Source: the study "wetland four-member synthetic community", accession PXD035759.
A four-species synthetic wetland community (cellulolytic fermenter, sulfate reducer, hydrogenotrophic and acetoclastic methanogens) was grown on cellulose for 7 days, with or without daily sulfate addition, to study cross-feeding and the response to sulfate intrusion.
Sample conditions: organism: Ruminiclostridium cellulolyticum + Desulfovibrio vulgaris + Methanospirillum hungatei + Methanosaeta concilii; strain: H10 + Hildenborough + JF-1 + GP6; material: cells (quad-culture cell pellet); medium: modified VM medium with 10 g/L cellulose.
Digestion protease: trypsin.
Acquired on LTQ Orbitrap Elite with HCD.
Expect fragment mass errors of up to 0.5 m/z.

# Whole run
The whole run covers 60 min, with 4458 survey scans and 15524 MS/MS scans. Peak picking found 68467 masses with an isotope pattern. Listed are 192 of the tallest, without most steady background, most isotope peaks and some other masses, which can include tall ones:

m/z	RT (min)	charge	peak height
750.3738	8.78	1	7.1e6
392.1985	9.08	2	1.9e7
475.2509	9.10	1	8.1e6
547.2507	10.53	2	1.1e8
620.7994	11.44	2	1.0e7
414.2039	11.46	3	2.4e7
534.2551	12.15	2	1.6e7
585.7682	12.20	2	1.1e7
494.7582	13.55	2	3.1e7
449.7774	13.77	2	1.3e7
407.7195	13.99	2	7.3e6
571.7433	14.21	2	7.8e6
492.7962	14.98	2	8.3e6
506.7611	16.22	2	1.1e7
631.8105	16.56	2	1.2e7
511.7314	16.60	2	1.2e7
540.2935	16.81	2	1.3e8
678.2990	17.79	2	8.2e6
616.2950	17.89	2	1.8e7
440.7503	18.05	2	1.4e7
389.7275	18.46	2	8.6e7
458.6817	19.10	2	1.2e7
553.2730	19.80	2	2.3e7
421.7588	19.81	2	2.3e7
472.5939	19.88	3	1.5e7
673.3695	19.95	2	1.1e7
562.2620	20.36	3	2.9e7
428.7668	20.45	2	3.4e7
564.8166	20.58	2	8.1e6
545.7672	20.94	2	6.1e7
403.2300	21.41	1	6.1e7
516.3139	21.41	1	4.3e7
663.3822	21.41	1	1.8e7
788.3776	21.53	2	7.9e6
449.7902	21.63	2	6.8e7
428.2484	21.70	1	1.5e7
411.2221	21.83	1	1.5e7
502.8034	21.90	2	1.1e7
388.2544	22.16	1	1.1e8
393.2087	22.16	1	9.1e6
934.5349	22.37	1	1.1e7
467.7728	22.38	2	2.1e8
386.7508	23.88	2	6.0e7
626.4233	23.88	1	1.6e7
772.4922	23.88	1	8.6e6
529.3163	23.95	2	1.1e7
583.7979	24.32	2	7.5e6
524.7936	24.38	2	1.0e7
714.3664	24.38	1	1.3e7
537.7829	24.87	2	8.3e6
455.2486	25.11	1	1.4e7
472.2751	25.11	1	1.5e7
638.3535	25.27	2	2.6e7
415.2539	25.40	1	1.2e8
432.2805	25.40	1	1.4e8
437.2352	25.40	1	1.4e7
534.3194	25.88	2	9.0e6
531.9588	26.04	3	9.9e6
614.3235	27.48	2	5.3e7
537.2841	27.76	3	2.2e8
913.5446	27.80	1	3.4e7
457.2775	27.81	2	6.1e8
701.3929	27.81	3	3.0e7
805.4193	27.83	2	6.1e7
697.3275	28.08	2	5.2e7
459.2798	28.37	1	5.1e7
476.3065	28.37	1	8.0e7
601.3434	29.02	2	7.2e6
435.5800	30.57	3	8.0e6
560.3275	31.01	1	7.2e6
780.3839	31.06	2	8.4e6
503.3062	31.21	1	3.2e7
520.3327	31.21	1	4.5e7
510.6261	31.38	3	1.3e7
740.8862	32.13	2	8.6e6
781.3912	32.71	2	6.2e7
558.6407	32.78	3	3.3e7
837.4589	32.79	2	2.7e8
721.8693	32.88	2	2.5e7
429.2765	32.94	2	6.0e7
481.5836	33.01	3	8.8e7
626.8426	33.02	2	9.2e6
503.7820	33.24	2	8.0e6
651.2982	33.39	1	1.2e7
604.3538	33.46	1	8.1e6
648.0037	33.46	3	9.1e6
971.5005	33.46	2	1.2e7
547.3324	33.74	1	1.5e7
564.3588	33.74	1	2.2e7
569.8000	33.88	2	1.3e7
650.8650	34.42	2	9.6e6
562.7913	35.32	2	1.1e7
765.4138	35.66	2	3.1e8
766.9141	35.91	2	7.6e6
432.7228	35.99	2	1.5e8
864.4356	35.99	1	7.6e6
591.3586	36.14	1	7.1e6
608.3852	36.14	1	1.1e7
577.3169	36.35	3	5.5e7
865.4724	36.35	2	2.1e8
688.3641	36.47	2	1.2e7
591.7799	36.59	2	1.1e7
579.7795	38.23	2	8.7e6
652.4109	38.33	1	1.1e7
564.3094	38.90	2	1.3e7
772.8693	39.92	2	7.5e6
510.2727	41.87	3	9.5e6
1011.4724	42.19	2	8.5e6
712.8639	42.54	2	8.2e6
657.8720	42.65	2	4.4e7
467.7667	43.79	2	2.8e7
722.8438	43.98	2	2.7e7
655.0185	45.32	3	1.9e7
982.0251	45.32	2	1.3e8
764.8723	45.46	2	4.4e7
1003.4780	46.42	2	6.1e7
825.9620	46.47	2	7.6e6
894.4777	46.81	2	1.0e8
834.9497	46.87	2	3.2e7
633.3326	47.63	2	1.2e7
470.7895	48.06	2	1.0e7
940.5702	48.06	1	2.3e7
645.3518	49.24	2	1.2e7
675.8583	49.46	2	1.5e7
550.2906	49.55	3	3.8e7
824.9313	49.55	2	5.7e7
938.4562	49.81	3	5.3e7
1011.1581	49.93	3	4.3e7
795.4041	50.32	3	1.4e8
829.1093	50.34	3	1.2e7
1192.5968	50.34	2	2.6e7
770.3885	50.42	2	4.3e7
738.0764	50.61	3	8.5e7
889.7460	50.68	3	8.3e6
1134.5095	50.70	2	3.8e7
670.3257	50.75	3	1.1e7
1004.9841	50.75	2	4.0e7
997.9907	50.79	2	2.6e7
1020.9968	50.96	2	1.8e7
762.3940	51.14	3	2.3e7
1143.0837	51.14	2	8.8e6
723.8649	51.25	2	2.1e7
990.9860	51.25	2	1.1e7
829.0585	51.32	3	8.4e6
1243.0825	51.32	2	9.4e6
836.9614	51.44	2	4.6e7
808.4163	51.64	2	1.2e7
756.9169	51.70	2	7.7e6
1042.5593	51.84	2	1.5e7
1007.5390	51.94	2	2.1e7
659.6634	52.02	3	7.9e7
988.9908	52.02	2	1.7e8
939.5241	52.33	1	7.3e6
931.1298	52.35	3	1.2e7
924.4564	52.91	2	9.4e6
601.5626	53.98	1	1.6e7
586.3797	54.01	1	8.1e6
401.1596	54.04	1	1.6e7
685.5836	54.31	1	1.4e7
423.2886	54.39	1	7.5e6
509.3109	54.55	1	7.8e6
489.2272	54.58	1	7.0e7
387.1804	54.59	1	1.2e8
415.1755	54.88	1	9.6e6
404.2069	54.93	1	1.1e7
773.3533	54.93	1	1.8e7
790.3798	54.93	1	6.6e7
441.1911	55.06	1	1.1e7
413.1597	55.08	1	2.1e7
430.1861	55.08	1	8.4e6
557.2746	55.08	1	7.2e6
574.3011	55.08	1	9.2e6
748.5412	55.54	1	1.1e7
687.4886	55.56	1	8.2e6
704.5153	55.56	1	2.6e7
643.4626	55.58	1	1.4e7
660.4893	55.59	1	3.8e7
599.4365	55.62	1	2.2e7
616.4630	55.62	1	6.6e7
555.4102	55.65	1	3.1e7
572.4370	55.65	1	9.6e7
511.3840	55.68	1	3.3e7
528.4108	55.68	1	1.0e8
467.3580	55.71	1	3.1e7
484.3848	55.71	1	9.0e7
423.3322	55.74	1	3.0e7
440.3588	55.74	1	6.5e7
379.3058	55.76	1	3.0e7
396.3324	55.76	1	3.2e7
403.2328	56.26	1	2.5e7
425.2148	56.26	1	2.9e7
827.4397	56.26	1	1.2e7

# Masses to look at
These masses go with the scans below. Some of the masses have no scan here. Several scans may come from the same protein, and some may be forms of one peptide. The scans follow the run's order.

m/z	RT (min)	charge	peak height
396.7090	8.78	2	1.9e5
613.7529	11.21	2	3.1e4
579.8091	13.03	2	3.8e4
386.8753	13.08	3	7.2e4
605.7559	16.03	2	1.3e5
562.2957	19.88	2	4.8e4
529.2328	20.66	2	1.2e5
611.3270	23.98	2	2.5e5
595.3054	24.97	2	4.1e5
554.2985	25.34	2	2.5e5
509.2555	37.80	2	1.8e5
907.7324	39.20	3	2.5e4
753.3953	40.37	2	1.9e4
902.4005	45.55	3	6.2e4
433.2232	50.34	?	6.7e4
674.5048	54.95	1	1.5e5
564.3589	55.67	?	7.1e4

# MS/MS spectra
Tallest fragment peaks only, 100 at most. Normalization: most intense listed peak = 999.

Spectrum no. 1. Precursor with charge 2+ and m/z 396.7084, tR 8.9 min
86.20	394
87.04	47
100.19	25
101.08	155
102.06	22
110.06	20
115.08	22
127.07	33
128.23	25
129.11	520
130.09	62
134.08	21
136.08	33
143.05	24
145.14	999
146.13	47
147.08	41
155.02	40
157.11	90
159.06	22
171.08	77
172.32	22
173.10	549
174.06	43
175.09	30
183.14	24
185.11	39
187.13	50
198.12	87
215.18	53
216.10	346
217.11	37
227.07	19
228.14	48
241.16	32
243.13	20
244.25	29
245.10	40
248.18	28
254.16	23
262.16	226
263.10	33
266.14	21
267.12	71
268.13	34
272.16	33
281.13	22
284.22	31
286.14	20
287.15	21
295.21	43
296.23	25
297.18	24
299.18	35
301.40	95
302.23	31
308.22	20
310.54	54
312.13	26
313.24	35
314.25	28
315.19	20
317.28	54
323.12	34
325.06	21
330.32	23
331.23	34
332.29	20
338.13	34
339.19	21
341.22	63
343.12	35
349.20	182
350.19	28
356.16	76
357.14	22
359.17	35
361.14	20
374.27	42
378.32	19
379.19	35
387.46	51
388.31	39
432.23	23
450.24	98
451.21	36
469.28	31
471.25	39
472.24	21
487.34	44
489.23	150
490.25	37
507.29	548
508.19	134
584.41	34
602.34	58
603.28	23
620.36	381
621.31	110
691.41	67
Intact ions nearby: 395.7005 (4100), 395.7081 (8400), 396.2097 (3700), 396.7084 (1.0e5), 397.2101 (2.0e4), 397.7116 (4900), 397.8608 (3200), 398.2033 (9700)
Annotated peaks: y1 (134.08), y2 (262.16), y3 (349.20), y4 (450.24), y5 (507.29), y6 (620.36), y7 (691.41), b2 (173.10), y3-18 (331.23), y4-18 (432.23), y5-18 (489.23), y6-18 (602.34), a2 (145.14), immonium L/I (86.20), y3 iso1 (350.19), y4 iso1 (451.21), y5 iso1 (508.19), y6 iso1 (621.31)
Peptide: TAIGTSKD (prob. 99%)

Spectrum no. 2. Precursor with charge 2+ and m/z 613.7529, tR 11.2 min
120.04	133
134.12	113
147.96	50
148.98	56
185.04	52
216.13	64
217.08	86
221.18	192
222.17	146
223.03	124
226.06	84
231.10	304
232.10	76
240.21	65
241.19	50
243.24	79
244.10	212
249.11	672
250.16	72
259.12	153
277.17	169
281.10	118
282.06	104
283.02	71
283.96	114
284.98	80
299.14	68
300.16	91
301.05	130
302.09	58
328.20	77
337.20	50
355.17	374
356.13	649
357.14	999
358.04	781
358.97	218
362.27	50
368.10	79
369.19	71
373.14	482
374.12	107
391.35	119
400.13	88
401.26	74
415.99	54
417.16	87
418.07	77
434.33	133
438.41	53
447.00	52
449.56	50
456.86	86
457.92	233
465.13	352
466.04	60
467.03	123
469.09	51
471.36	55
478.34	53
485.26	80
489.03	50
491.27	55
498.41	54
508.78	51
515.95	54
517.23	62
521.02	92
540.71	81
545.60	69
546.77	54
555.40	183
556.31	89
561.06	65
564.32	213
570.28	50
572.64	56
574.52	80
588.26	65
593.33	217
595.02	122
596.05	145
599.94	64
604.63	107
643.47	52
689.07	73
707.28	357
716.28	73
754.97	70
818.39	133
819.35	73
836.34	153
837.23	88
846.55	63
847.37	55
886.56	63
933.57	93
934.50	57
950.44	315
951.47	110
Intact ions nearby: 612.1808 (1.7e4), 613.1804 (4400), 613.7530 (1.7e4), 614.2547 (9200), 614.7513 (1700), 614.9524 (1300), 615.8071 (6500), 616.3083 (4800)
Annotated peaks: y1 (134.12), y2 (281.10), y3 (368.10), y4 (465.13), y5 (593.33), y6 (707.28), y7 (836.34), y8 (950.44), b2 (277.17), y7-18 (818.39), b2-18 (259.12), b3-18 (373.14), a2 (249.11), parent-18(2+) (604.63), immonium F (120.04), y4 iso1 (466.04), y7 iso1 (837.23), y8 iso1 (951.47)
Peptide: EFNENKPSM(ox)D (prob. 99%)

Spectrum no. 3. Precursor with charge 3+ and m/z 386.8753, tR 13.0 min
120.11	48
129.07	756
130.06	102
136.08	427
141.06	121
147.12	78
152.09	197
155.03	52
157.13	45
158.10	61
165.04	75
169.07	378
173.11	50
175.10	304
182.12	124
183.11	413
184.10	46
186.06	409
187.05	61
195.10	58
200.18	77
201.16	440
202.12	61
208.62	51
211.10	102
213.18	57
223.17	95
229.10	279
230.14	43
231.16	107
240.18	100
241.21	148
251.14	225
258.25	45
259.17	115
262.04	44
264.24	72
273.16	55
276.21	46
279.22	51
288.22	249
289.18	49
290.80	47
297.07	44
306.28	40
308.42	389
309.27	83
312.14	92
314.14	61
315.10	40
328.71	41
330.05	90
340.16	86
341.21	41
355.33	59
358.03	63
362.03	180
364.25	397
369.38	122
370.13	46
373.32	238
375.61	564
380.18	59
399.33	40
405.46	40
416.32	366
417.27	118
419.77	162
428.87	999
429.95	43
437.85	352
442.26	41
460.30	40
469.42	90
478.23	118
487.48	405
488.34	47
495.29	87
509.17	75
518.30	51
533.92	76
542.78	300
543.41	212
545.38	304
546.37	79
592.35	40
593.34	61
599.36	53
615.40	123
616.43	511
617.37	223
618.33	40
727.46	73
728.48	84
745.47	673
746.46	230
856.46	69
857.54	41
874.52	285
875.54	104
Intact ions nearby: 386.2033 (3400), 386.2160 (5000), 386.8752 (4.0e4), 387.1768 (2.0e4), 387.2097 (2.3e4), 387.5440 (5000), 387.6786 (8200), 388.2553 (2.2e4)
Annotated peaks: y1 (175.10), y2 (288.22), y3 (416.32), y4 (545.38), y5 (616.43), y6 (745.47), y6(2+) (373.32), y7 (874.52), y7(2+) (437.85), y8(2+) (487.48), b2 (186.06), y1-18 (157.13), y3-17 (399.33), y8-18(2+) (478.23), b2-17 (169.07), y3 iso1 (417.27), y4 iso1 (546.37), y5 iso1 (617.37), y6 iso1 (746.46), y7 iso1 (875.54)
Peptide: GQVEEAEKIR (prob. 99%)

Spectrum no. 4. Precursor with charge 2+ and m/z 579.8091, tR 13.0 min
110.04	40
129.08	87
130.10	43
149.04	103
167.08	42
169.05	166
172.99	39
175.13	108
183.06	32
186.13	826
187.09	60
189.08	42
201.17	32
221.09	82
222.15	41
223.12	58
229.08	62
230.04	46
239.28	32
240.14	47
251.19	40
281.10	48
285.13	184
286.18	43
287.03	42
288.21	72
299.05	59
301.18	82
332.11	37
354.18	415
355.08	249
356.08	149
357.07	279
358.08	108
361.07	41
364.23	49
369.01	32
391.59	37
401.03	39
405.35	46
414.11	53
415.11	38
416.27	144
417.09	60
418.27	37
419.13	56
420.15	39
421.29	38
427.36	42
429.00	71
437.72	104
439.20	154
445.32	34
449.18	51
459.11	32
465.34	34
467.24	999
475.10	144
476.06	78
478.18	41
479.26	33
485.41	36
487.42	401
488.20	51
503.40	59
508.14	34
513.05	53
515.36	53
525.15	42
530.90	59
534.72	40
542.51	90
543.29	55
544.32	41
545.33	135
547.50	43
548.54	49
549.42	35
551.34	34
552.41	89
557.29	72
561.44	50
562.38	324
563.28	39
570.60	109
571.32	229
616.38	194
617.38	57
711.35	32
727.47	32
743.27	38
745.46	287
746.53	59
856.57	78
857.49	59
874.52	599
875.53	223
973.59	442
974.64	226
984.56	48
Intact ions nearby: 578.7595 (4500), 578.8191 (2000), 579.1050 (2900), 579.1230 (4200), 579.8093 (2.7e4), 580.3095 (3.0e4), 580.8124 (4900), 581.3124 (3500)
The same neutral mass as scan 3, in a different charge state and at about the same time. The peaks in common include that scan's y2, y3, y4, y5, y6, y7, y7(2+) and y8(2+).
Annotated peaks: y1 (175.13), y2 (288.21), y3 (416.27), y4 (545.33), y5 (616.38), y6 (745.46), y7 (874.52), y7(2+) (437.72), y8 (973.59), y8(2+) (487.42), b2 (186.13), b3 (285.13), b4 (414.11), b7 (743.27), b9 (984.56), y6-18 (727.47), y9-18(2+) (542.51), b2-17 (169.05), b5-18 (525.15), y5 iso1 (617.38), y6 iso1 (746.53), y7 iso1 (875.53), y8 iso1 (974.64)
Peptide: GQVEEAEKIR (prob. 99%)

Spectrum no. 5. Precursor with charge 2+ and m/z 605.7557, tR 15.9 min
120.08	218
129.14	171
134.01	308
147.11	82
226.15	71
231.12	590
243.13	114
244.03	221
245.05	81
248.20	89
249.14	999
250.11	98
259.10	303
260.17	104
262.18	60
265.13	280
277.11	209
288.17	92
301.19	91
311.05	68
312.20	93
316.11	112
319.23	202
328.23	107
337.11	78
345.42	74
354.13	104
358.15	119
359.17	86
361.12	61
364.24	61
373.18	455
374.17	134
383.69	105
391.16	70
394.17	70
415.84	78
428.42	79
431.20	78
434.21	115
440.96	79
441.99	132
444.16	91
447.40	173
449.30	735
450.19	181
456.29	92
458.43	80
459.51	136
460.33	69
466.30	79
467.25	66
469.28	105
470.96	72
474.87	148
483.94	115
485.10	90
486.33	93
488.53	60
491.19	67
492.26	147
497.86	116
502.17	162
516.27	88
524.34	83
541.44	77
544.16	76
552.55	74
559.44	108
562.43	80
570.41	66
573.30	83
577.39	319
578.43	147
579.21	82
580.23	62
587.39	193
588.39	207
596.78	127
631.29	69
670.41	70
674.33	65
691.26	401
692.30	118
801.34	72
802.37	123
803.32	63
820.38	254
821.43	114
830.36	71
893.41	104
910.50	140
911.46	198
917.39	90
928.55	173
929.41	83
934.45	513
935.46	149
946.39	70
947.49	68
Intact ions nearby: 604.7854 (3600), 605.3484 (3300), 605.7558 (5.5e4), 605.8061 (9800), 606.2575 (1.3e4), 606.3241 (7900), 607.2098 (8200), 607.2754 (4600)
Compared with scan 2, this peptide measures about 15.99 Da lighter. Shared peaks include that scan's b2 and y1. Shifted by that mass: that scan's y2 to 265.13, y4 to 449.30, y5 to 577.39, y6 to 691.26, y7 to 820.38.
Annotated peaks: y1 (134.01), y2 (265.13), y4 (449.30), y5 (577.39), y6 (691.26), y7 (820.38), y8 (934.45), y9(2+) (541.44), b2 (277.11), b3 (391.16), b8 (946.39), y4-18 (431.20), y6-17 (674.33), b2-18 (259.10), b3-18 (373.18), b4-18 (502.17), a2 (249.14), a4 (492.26), parent-18(2+) (596.78), immonium F (120.08), y4 iso1 (450.19), y5 iso1 (578.43), y6 iso1 (692.30), y7 iso1 (821.43), y8 iso1 (935.46)
Peptide: EFNENKPSMD (prob. 99%)

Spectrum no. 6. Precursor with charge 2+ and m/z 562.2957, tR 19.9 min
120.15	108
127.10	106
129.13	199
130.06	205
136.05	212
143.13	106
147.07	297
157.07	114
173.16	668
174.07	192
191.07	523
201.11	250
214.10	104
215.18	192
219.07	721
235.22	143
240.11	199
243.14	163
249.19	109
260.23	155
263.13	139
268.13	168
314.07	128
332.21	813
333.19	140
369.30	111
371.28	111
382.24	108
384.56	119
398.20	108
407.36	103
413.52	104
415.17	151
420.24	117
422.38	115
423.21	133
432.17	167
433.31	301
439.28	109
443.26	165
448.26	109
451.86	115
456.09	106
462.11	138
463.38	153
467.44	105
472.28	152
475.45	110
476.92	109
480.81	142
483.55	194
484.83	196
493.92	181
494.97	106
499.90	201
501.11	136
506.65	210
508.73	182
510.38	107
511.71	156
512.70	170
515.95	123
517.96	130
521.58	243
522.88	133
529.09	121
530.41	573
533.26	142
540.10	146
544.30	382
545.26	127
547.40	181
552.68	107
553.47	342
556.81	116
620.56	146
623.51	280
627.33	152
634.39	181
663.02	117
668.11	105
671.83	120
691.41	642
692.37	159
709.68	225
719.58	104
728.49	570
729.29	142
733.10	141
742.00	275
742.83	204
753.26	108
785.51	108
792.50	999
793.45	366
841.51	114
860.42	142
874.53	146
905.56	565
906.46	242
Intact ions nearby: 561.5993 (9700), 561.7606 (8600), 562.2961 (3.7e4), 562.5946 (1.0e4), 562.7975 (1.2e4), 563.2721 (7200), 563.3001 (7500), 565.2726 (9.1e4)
Annotated peaks: y1 (147.07), y6 (634.39), y7 (691.41), y8 (792.50), y9 (905.56), b2 (219.07), b3 (332.21), b4 (433.31), y1-18 (129.13), b2-18 (201.11), b4-18 (415.17), b5-18 (472.28), b9-18 (860.42), a1 (120.15), a2 (191.07), parent-18(2+) (553.47), y7 iso1 (692.37), y8 iso1 (793.45), y9 iso1 (906.46)
Peptide: M(ox)ALTGGAM(ox)LVK (prob. 98%)

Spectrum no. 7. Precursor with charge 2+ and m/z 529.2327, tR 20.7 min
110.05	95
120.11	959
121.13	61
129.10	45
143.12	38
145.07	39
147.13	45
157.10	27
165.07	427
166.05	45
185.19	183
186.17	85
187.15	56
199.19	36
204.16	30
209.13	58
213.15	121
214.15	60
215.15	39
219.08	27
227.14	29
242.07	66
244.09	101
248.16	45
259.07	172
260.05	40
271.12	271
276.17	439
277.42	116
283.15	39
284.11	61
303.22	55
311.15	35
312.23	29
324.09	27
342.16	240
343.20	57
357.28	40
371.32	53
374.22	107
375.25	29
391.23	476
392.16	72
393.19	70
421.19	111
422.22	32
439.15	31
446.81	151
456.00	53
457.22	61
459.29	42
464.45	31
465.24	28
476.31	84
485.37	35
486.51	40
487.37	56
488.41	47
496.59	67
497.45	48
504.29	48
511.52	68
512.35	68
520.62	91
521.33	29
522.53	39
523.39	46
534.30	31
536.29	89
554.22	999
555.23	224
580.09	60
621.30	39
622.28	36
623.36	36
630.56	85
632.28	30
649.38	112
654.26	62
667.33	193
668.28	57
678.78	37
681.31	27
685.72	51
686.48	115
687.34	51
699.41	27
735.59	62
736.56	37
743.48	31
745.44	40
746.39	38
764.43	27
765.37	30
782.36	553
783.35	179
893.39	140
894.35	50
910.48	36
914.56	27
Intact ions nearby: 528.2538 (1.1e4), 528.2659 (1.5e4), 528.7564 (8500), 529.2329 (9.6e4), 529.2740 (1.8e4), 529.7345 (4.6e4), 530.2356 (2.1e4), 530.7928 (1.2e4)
Annotated peaks: y2 (271.12), y3 (342.16), y4 (457.22), y5 (554.22), y6 (667.33), y7 (782.36), y8 (910.48), b2 (276.17), b3 (391.23), b4 (504.29), y4-18 (439.15), y5-18 (536.29), y6-18 (649.38), y7-18 (764.43), y8-17 (893.39), y8-18(2+) (446.81), b2-17 (259.07), b3-17 (374.22), b6-17 (699.41), a2 (248.16), a4 (476.31), immonium H (110.05), b3-17 iso1 (375.25), b3 iso1 (392.16), y5 iso1 (555.23), y6 iso1 (668.28), y7 iso1 (783.35), y8-17 iso1 (894.35)
Peptide: FQDIPDAHD (prob. 99%)

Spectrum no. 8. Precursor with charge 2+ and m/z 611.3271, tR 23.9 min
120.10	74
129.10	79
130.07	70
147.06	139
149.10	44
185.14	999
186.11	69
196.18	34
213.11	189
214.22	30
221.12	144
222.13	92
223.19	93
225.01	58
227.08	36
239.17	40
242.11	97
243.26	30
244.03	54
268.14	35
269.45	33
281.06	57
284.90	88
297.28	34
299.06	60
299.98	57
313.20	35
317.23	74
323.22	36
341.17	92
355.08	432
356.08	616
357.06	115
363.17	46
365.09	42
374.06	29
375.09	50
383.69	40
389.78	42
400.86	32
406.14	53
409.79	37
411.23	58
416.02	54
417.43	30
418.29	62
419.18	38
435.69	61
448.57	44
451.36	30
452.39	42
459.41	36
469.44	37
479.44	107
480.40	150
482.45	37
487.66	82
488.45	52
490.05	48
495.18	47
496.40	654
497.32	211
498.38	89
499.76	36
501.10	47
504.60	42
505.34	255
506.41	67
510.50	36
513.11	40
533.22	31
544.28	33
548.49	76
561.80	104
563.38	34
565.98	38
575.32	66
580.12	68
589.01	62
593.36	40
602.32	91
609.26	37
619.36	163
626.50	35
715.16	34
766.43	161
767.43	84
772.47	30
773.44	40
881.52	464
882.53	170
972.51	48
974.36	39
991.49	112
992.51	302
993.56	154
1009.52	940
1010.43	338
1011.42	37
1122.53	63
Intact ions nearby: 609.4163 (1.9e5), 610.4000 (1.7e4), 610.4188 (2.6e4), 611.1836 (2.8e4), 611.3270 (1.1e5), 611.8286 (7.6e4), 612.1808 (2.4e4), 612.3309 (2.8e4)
Annotated peaks: y1 (147.06), y3 (317.23), y4 (418.29), y5 (505.34), y6 (619.36), y7 (766.43), y8 (881.52), y9 (1009.52), y10 (1122.53), y10(2+) (561.80), b2 (213.11), b3 (341.17), y1-18 (129.10), y2-18 (242.11), y9-18 (991.49), y9-17 (992.51), y9-18(2+) (496.40), b3-18 (323.22), a2 (185.14), a3 (313.20), a5 (575.32), immonium F (120.10), y5 iso1 (506.41), y7 iso1 (767.43), y8 iso1 (882.53), y9-17 iso1 (993.56), y9 iso1 (1010.43)
Peptide: VIQDFNSTGIK (prob. 99%)

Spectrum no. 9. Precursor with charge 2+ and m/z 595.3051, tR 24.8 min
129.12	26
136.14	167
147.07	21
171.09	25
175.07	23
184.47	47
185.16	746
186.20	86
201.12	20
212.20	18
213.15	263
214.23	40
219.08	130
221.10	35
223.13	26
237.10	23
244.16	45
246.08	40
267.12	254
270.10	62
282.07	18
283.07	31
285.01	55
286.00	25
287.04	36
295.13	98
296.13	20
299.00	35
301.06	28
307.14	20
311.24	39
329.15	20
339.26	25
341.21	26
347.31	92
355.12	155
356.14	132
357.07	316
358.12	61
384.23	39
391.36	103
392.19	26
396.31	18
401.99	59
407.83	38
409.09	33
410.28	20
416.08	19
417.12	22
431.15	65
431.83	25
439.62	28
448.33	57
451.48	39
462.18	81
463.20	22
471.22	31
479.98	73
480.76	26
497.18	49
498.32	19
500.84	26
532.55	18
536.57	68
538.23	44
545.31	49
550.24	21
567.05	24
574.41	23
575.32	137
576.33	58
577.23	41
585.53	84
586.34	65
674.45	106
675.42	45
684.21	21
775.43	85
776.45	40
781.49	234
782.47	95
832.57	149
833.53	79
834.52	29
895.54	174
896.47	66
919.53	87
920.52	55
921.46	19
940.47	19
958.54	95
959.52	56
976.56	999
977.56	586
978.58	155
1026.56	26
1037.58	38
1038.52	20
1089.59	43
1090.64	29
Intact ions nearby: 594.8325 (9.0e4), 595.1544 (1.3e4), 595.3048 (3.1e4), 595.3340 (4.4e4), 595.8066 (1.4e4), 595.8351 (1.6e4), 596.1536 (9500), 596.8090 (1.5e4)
Annotated peaks: y1 (147.07), y2 (244.16), y5 (585.53), y7 (781.49), y7(2+) (391.36), y8 (895.54), b2 (295.13), b3 (409.09), b7 (832.57), y1-18 (129.12), y3-17 (341.21), a2 (267.12), y7 iso1 (782.47), b7 iso1 (833.53), y8 iso1 (896.47)
Peptide: YMNPVNINPK (prob. 99%)

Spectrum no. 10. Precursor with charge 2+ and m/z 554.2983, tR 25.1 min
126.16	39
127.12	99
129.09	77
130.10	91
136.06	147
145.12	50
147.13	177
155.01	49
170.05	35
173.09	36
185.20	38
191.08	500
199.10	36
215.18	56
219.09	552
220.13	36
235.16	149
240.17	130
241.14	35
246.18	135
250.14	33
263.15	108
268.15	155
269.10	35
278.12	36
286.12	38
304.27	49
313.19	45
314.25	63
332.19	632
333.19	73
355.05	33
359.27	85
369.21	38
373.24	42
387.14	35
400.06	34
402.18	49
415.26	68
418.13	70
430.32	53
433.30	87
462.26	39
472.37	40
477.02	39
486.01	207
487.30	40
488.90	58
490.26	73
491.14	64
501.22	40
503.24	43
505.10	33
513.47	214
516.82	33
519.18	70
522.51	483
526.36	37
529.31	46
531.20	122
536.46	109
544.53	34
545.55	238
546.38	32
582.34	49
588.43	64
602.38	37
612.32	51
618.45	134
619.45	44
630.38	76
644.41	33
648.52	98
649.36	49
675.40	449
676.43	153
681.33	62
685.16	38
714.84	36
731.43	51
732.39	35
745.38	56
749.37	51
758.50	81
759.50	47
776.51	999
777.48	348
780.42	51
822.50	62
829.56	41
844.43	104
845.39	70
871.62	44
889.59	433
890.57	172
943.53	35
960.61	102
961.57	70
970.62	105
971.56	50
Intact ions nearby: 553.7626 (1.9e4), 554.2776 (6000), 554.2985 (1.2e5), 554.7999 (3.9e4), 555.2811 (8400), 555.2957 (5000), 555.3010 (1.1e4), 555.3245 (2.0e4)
Relative to scan 6, this peptide measures about 15.99 Da lighter. The peaks in common include scan 6's b2, b3, b4 and y1. Shifted by that mass: scan 6's y6 to 618.45, y7 to 675.40, y8 to 776.51, y9 to 889.59.
Annotated peaks: y1 (147.13), y2 (246.18), y3 (359.27), y6 (618.45), y7 (675.40), y8 (776.51), y9 (889.59), y10 (960.61), b2 (219.09), b3 (332.19), b4 (433.30), b8 (749.37), y1-18 (129.09), y1-17 (130.10), y8-18 (758.50), y9-18 (871.62), b3-18 (314.25), b4-18 (415.26), b6-18 (529.31), b8-18 (731.43), b9-18 (844.43), a2 (191.08), a3 (304.27), a5 (462.26), parent-18(2+) (545.55), y6 iso1 (619.45), y7 iso1 (676.43), y8 iso1 (777.48), b9-18 iso1 (845.39), y9 iso1 (890.57)
Peptide: M(ox)ALTGGAMLVK (prob. 99%)

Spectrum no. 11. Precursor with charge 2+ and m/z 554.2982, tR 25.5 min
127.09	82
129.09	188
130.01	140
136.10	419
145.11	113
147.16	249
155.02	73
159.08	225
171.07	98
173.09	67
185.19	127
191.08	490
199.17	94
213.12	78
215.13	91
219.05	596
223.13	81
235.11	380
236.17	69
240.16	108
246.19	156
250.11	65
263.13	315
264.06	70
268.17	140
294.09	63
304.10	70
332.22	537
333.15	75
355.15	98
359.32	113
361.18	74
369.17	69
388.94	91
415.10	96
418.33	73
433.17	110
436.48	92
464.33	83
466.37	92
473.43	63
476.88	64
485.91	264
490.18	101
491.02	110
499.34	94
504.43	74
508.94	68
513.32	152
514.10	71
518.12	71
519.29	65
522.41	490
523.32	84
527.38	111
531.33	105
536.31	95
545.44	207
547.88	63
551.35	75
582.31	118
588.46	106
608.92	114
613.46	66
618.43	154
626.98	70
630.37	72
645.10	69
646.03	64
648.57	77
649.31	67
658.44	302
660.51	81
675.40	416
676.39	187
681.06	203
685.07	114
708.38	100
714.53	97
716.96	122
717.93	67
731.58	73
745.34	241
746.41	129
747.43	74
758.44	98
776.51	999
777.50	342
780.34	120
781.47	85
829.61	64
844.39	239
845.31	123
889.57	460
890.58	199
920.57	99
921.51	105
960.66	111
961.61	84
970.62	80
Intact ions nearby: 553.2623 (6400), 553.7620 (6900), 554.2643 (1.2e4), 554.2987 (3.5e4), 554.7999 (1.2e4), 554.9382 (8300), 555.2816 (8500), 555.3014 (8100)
Same precursor as scan 10 and at about the same time. The peaks in common include that scan's y1, y2, y3, y6, y7, y8, y9 and y10.
Annotated peaks: y1 (147.16), y2 (246.19), y3 (359.32), y6 (618.43), y7 (675.40), y8 (776.51), y8(2+) (388.94), y9 (889.57), y10 (960.66), b2 (219.05), b3 (332.22), b4 (433.17), y7-17 (658.44), y8-18 (758.44), b9-18 (844.39), a2 (191.08), parent-18(2+) (545.44), y7 iso1 (676.39), y8 iso1 (777.50), b9-18 iso1 (845.31), y9 iso1 (890.58)
Peptide: M(ox)ALTGGAMLVK (prob. 99%)

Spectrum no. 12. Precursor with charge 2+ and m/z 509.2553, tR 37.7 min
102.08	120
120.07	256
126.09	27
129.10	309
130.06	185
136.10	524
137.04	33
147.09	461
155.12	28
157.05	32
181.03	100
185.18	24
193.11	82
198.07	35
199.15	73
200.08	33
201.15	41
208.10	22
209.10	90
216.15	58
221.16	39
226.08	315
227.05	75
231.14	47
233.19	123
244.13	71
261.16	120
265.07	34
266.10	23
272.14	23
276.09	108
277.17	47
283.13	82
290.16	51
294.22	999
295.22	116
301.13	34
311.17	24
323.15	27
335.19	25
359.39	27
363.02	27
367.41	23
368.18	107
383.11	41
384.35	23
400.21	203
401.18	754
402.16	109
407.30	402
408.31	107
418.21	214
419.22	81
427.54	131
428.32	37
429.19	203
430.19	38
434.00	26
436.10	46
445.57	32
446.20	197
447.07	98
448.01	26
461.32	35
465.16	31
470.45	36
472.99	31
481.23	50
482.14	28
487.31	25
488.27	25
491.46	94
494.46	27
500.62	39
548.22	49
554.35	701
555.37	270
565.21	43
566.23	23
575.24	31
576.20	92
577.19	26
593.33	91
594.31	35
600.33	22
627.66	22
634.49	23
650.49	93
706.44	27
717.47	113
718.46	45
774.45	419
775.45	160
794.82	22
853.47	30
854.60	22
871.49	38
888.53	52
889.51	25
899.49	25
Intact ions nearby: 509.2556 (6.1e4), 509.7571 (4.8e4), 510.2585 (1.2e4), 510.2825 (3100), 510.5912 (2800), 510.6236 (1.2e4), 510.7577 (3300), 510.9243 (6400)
Annotated peaks: y1 (147.09), y2 (294.22), y3 (407.30), y4 (554.35), y5 (717.47), y6 (774.45), y7 (888.53), b2 (244.13), b3 (301.13), y1-18 (129.10), b2-18 (226.08), b3-18 (283.13), b4-18 (446.20), b5-18 (593.33), b6-18 (706.44), b7-18 (853.47), a1 (102.08), a2 (216.15), immonium F (120.07), immonium Y (136.10), y3 iso1 (408.31), y4 iso1 (555.37), y5 iso1 (718.46), y6 iso1 (775.45), y7 iso1 (889.51)
Peptide: ENGYFIFK (prob. 99%)

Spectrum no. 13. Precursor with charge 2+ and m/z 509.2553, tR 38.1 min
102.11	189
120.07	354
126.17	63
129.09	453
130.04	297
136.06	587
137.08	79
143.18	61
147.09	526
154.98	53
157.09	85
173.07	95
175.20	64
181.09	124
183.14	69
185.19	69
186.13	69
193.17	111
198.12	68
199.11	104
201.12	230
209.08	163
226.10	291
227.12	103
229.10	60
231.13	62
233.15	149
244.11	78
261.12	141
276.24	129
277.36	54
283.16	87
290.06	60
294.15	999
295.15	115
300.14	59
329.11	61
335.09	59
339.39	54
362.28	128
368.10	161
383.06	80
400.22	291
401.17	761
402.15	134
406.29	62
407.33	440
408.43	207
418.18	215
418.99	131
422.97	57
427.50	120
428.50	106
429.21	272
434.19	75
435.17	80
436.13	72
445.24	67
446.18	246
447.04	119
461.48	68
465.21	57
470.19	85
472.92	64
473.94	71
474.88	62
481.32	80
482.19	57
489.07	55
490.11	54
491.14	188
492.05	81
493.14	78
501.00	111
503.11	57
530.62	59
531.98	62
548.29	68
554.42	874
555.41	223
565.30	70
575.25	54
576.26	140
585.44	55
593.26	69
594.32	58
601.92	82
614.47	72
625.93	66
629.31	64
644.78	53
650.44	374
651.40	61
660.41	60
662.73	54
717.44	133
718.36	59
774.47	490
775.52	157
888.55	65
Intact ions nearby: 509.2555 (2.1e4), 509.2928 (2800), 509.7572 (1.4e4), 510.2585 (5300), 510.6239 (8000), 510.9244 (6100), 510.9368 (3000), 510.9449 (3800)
The same precursor as scan 12 and at about the same time. Recurring here: scan 12's b2, y1, y2, y3, y4, y5, y6 and y7.
Annotated peaks: y1 (147.09), y2 (294.15), y3 (407.33), y4 (554.42), y5 (717.44), y6 (774.47), y7 (888.55), b2 (244.11), y1-18 (129.09), y2-18 (276.24), b2-18 (226.10), b3-18 (283.16), b4-18 (446.18), b5-18 (593.26), a1 (102.11), immonium F (120.07), immonium Y (136.06), y4 iso1 (555.41), y5 iso1 (718.36), y6 iso1 (775.52)
Peptide: ENGYFIFK (prob. 99%)

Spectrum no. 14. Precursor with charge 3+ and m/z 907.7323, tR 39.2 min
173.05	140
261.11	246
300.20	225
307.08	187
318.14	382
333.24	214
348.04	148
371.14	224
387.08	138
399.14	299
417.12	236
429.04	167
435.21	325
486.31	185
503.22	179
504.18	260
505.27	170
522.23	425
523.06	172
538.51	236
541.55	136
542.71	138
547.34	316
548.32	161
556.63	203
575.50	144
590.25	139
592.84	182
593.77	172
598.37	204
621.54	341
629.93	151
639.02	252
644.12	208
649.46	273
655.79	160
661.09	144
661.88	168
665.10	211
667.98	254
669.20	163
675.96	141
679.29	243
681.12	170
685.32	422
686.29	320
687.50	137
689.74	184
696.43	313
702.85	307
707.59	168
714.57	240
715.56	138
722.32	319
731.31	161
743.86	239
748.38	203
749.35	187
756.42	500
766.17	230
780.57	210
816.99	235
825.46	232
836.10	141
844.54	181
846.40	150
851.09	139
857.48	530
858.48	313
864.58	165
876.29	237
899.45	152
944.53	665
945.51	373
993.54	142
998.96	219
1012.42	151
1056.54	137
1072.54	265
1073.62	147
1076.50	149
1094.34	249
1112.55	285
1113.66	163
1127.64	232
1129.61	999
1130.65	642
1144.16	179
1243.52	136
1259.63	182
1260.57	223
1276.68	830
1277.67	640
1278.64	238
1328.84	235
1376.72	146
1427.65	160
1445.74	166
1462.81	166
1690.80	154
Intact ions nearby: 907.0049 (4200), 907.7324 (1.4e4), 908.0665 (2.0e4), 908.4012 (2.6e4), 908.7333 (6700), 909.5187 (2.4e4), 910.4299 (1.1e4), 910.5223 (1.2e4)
Annotated peaks: y2 (261.11), y4 (435.21), y5 (522.23), y6 (685.32), y7 (756.42), y8 (857.48), y9 (944.53), y10 (1072.54), y11 (1129.61), y12 (1276.68), y12(2+) (639.02), y14 (1462.81), b3 (318.14), b16(2+) (825.46), b3-18 (300.20), b5-18 (486.31), b9-18 (846.40), b14-18 (1427.65), b14-18(2+) (714.57), b11 or y11-17 (1112.55), b22(2+) or y22-18(2+) (1144.16), b12 or y12-17 (1259.63), b14 or y14-17 (1445.74), y5 iso1 (523.06), y8 iso1 (858.48), y9 iso1 (945.51), y10 iso1 (1073.62), y11 iso1 (1130.65), y12 iso1 (1277.67)
Peptide: ESTVSGTDSM(ox)TFSVFGQSTAYSSSNK (prob. 99%)

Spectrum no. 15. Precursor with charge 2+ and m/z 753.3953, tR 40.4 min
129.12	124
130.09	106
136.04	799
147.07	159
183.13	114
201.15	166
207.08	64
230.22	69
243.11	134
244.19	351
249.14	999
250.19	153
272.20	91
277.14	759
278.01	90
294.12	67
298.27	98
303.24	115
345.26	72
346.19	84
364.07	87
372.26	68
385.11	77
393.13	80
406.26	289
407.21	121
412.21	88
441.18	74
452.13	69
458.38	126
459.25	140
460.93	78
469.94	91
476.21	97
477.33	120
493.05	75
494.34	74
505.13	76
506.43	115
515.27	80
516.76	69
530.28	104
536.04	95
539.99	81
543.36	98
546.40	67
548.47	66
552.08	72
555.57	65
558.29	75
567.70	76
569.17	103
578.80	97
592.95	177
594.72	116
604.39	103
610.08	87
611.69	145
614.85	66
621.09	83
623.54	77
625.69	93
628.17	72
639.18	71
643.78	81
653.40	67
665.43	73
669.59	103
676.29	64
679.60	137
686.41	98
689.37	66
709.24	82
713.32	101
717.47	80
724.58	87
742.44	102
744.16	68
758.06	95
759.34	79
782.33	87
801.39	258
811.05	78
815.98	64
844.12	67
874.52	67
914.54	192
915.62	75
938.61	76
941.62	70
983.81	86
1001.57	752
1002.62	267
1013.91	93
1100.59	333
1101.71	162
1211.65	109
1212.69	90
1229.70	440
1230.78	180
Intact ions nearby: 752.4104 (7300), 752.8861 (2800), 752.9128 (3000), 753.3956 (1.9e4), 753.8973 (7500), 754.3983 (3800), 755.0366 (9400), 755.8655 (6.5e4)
Annotated peaks: y1 (147.07), y2 (244.19), y3 (345.26), y4 (459.25), y6 (686.41), y7 (801.39), y8 (914.54), y9 (1001.57), y10 (1100.59), y11 (1229.70), b2 (277.14), b3 (406.26), b4 (505.13), y1-18 (129.12), y4-18 (441.18), y11-18 (1211.65), a2 (249.14), a4 (477.33), y8 iso1 (915.62), y9 iso1 (1002.62), y10 iso1 (1101.71), y11-18 iso1 (1212.69), y11 iso1 (1230.78)
Peptide: YLEVSLDNLNTPK (prob. 99%)

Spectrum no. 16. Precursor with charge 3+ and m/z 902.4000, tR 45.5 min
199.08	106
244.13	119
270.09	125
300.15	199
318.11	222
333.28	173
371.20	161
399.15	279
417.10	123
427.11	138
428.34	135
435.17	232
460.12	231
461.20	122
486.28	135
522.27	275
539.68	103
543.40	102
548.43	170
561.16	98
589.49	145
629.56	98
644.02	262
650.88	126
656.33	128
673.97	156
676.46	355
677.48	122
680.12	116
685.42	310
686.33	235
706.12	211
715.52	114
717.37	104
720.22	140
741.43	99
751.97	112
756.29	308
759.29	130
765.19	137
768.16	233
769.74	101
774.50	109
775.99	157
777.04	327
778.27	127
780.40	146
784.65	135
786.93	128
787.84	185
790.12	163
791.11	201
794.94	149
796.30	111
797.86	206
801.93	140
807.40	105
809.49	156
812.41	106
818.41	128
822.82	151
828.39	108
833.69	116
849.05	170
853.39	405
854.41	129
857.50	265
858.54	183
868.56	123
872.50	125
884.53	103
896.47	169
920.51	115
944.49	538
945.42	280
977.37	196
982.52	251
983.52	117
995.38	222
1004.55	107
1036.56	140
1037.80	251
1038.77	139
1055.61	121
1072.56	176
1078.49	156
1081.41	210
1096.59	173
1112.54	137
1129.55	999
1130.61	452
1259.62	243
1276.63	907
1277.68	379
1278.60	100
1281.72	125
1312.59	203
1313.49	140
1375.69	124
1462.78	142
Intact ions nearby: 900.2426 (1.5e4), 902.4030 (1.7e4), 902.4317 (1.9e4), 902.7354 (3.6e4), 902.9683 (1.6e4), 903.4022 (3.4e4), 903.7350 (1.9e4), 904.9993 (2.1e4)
Compared with scan 14, the neutral mass is about 16.00 Da lighter. The peaks in common include that scan's y6, y7, y8, y9, y10, y11, y12 and y14.
Annotated peaks: y4 (435.17), y5 (522.27), y6 (685.42), y7 (756.29), y8 (857.50), y9 (944.49), y10 (1072.56), y11 (1129.55), y12 (1276.63), y13 (1375.69), y14 (1462.78), b3 (318.11), b10 (995.38), b14(2+) (715.52), y2-17 (244.13), y11-17 (1112.54), y12-17 (1259.62), b2-18 (199.08), b3-18 (300.15), b5-18 (486.28), b8-18 (759.29), b10-18 (977.37), b11-18 (1078.49), b13-18 (1312.59), b17-18(2+) (872.50), parent-18(3+) (896.47), y8 iso1 (858.54), y9 iso1 (945.42), y11 iso1 (1130.61), y12 iso1 (1277.68), b13-18 iso1 (1313.49)
Peptide: ESTVSGTDSMTFSVFGQSTAYSSSNK (prob. 99%)

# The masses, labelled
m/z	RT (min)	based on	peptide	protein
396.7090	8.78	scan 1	TAIGTSKD	Ig-like, group 2 (B8I1Q9)
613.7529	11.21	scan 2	EFNENKPSM(ox)D	Ig-like, group 2 (B8I1Q9)
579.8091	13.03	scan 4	GQVEEAEKIR	Radical SAM domain protein (B8I9E7)
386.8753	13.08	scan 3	GQVEEAEKIR	Radical SAM domain protein (B8I9E7)
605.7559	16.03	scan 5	EFNENKPSMD	Ig-like, group 2 (B8I1Q9)
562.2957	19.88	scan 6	M(ox)ALTGGAM(ox)LVK	Ig-like, group 2 (B8I1Q9)
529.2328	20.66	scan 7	FQDIPDAHD	Radical SAM domain protein (B8I9E7)
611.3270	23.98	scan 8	VIQDFNSTGIK	Ig-like, group 2 (B8I1Q9)
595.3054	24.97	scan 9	YMNPVNINPK	Ig-like, group 2 (B8I1Q9)
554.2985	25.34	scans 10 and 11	M(ox)ALTGGAMLVK	Ig-like, group 2 (B8I1Q9)
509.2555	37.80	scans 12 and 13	ENGYFIFK	Radical SAM domain protein (B8I9E7)
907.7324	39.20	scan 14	ESTVSGTDSM(ox)TFSVFGQSTAYSSSNK	Ig-like, group 2 (B8I1Q9)
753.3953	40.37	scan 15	YLEVSLDNLNTPK	Ig-like, group 2 (B8I1Q9)
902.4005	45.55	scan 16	ESTVSGTDSMTFSVFGQSTAYSSSNK	Ig-like, group 2 (B8I1Q9)
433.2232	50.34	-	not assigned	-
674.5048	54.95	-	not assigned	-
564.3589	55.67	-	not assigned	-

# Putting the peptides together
- Scans 1, 2, 5, 6, 8, 9, 10, 11, 14, 15 and 16: 7 peptides of Ig-like, group 2 (Ccel_3406, B8I1Q9). These scans cover residues 219-228, 271-281, 303-310, 424-433, 571-581, 682-694 and 746-771 of its 952 residues.
- Scans 3, 4, 7, 12 and 13: 3 peptides of Radical SAM domain protein (Ccel_1045, B8I9E7). These scans cover residues 114-122, 330-339 and 350-357 of its 416 residues.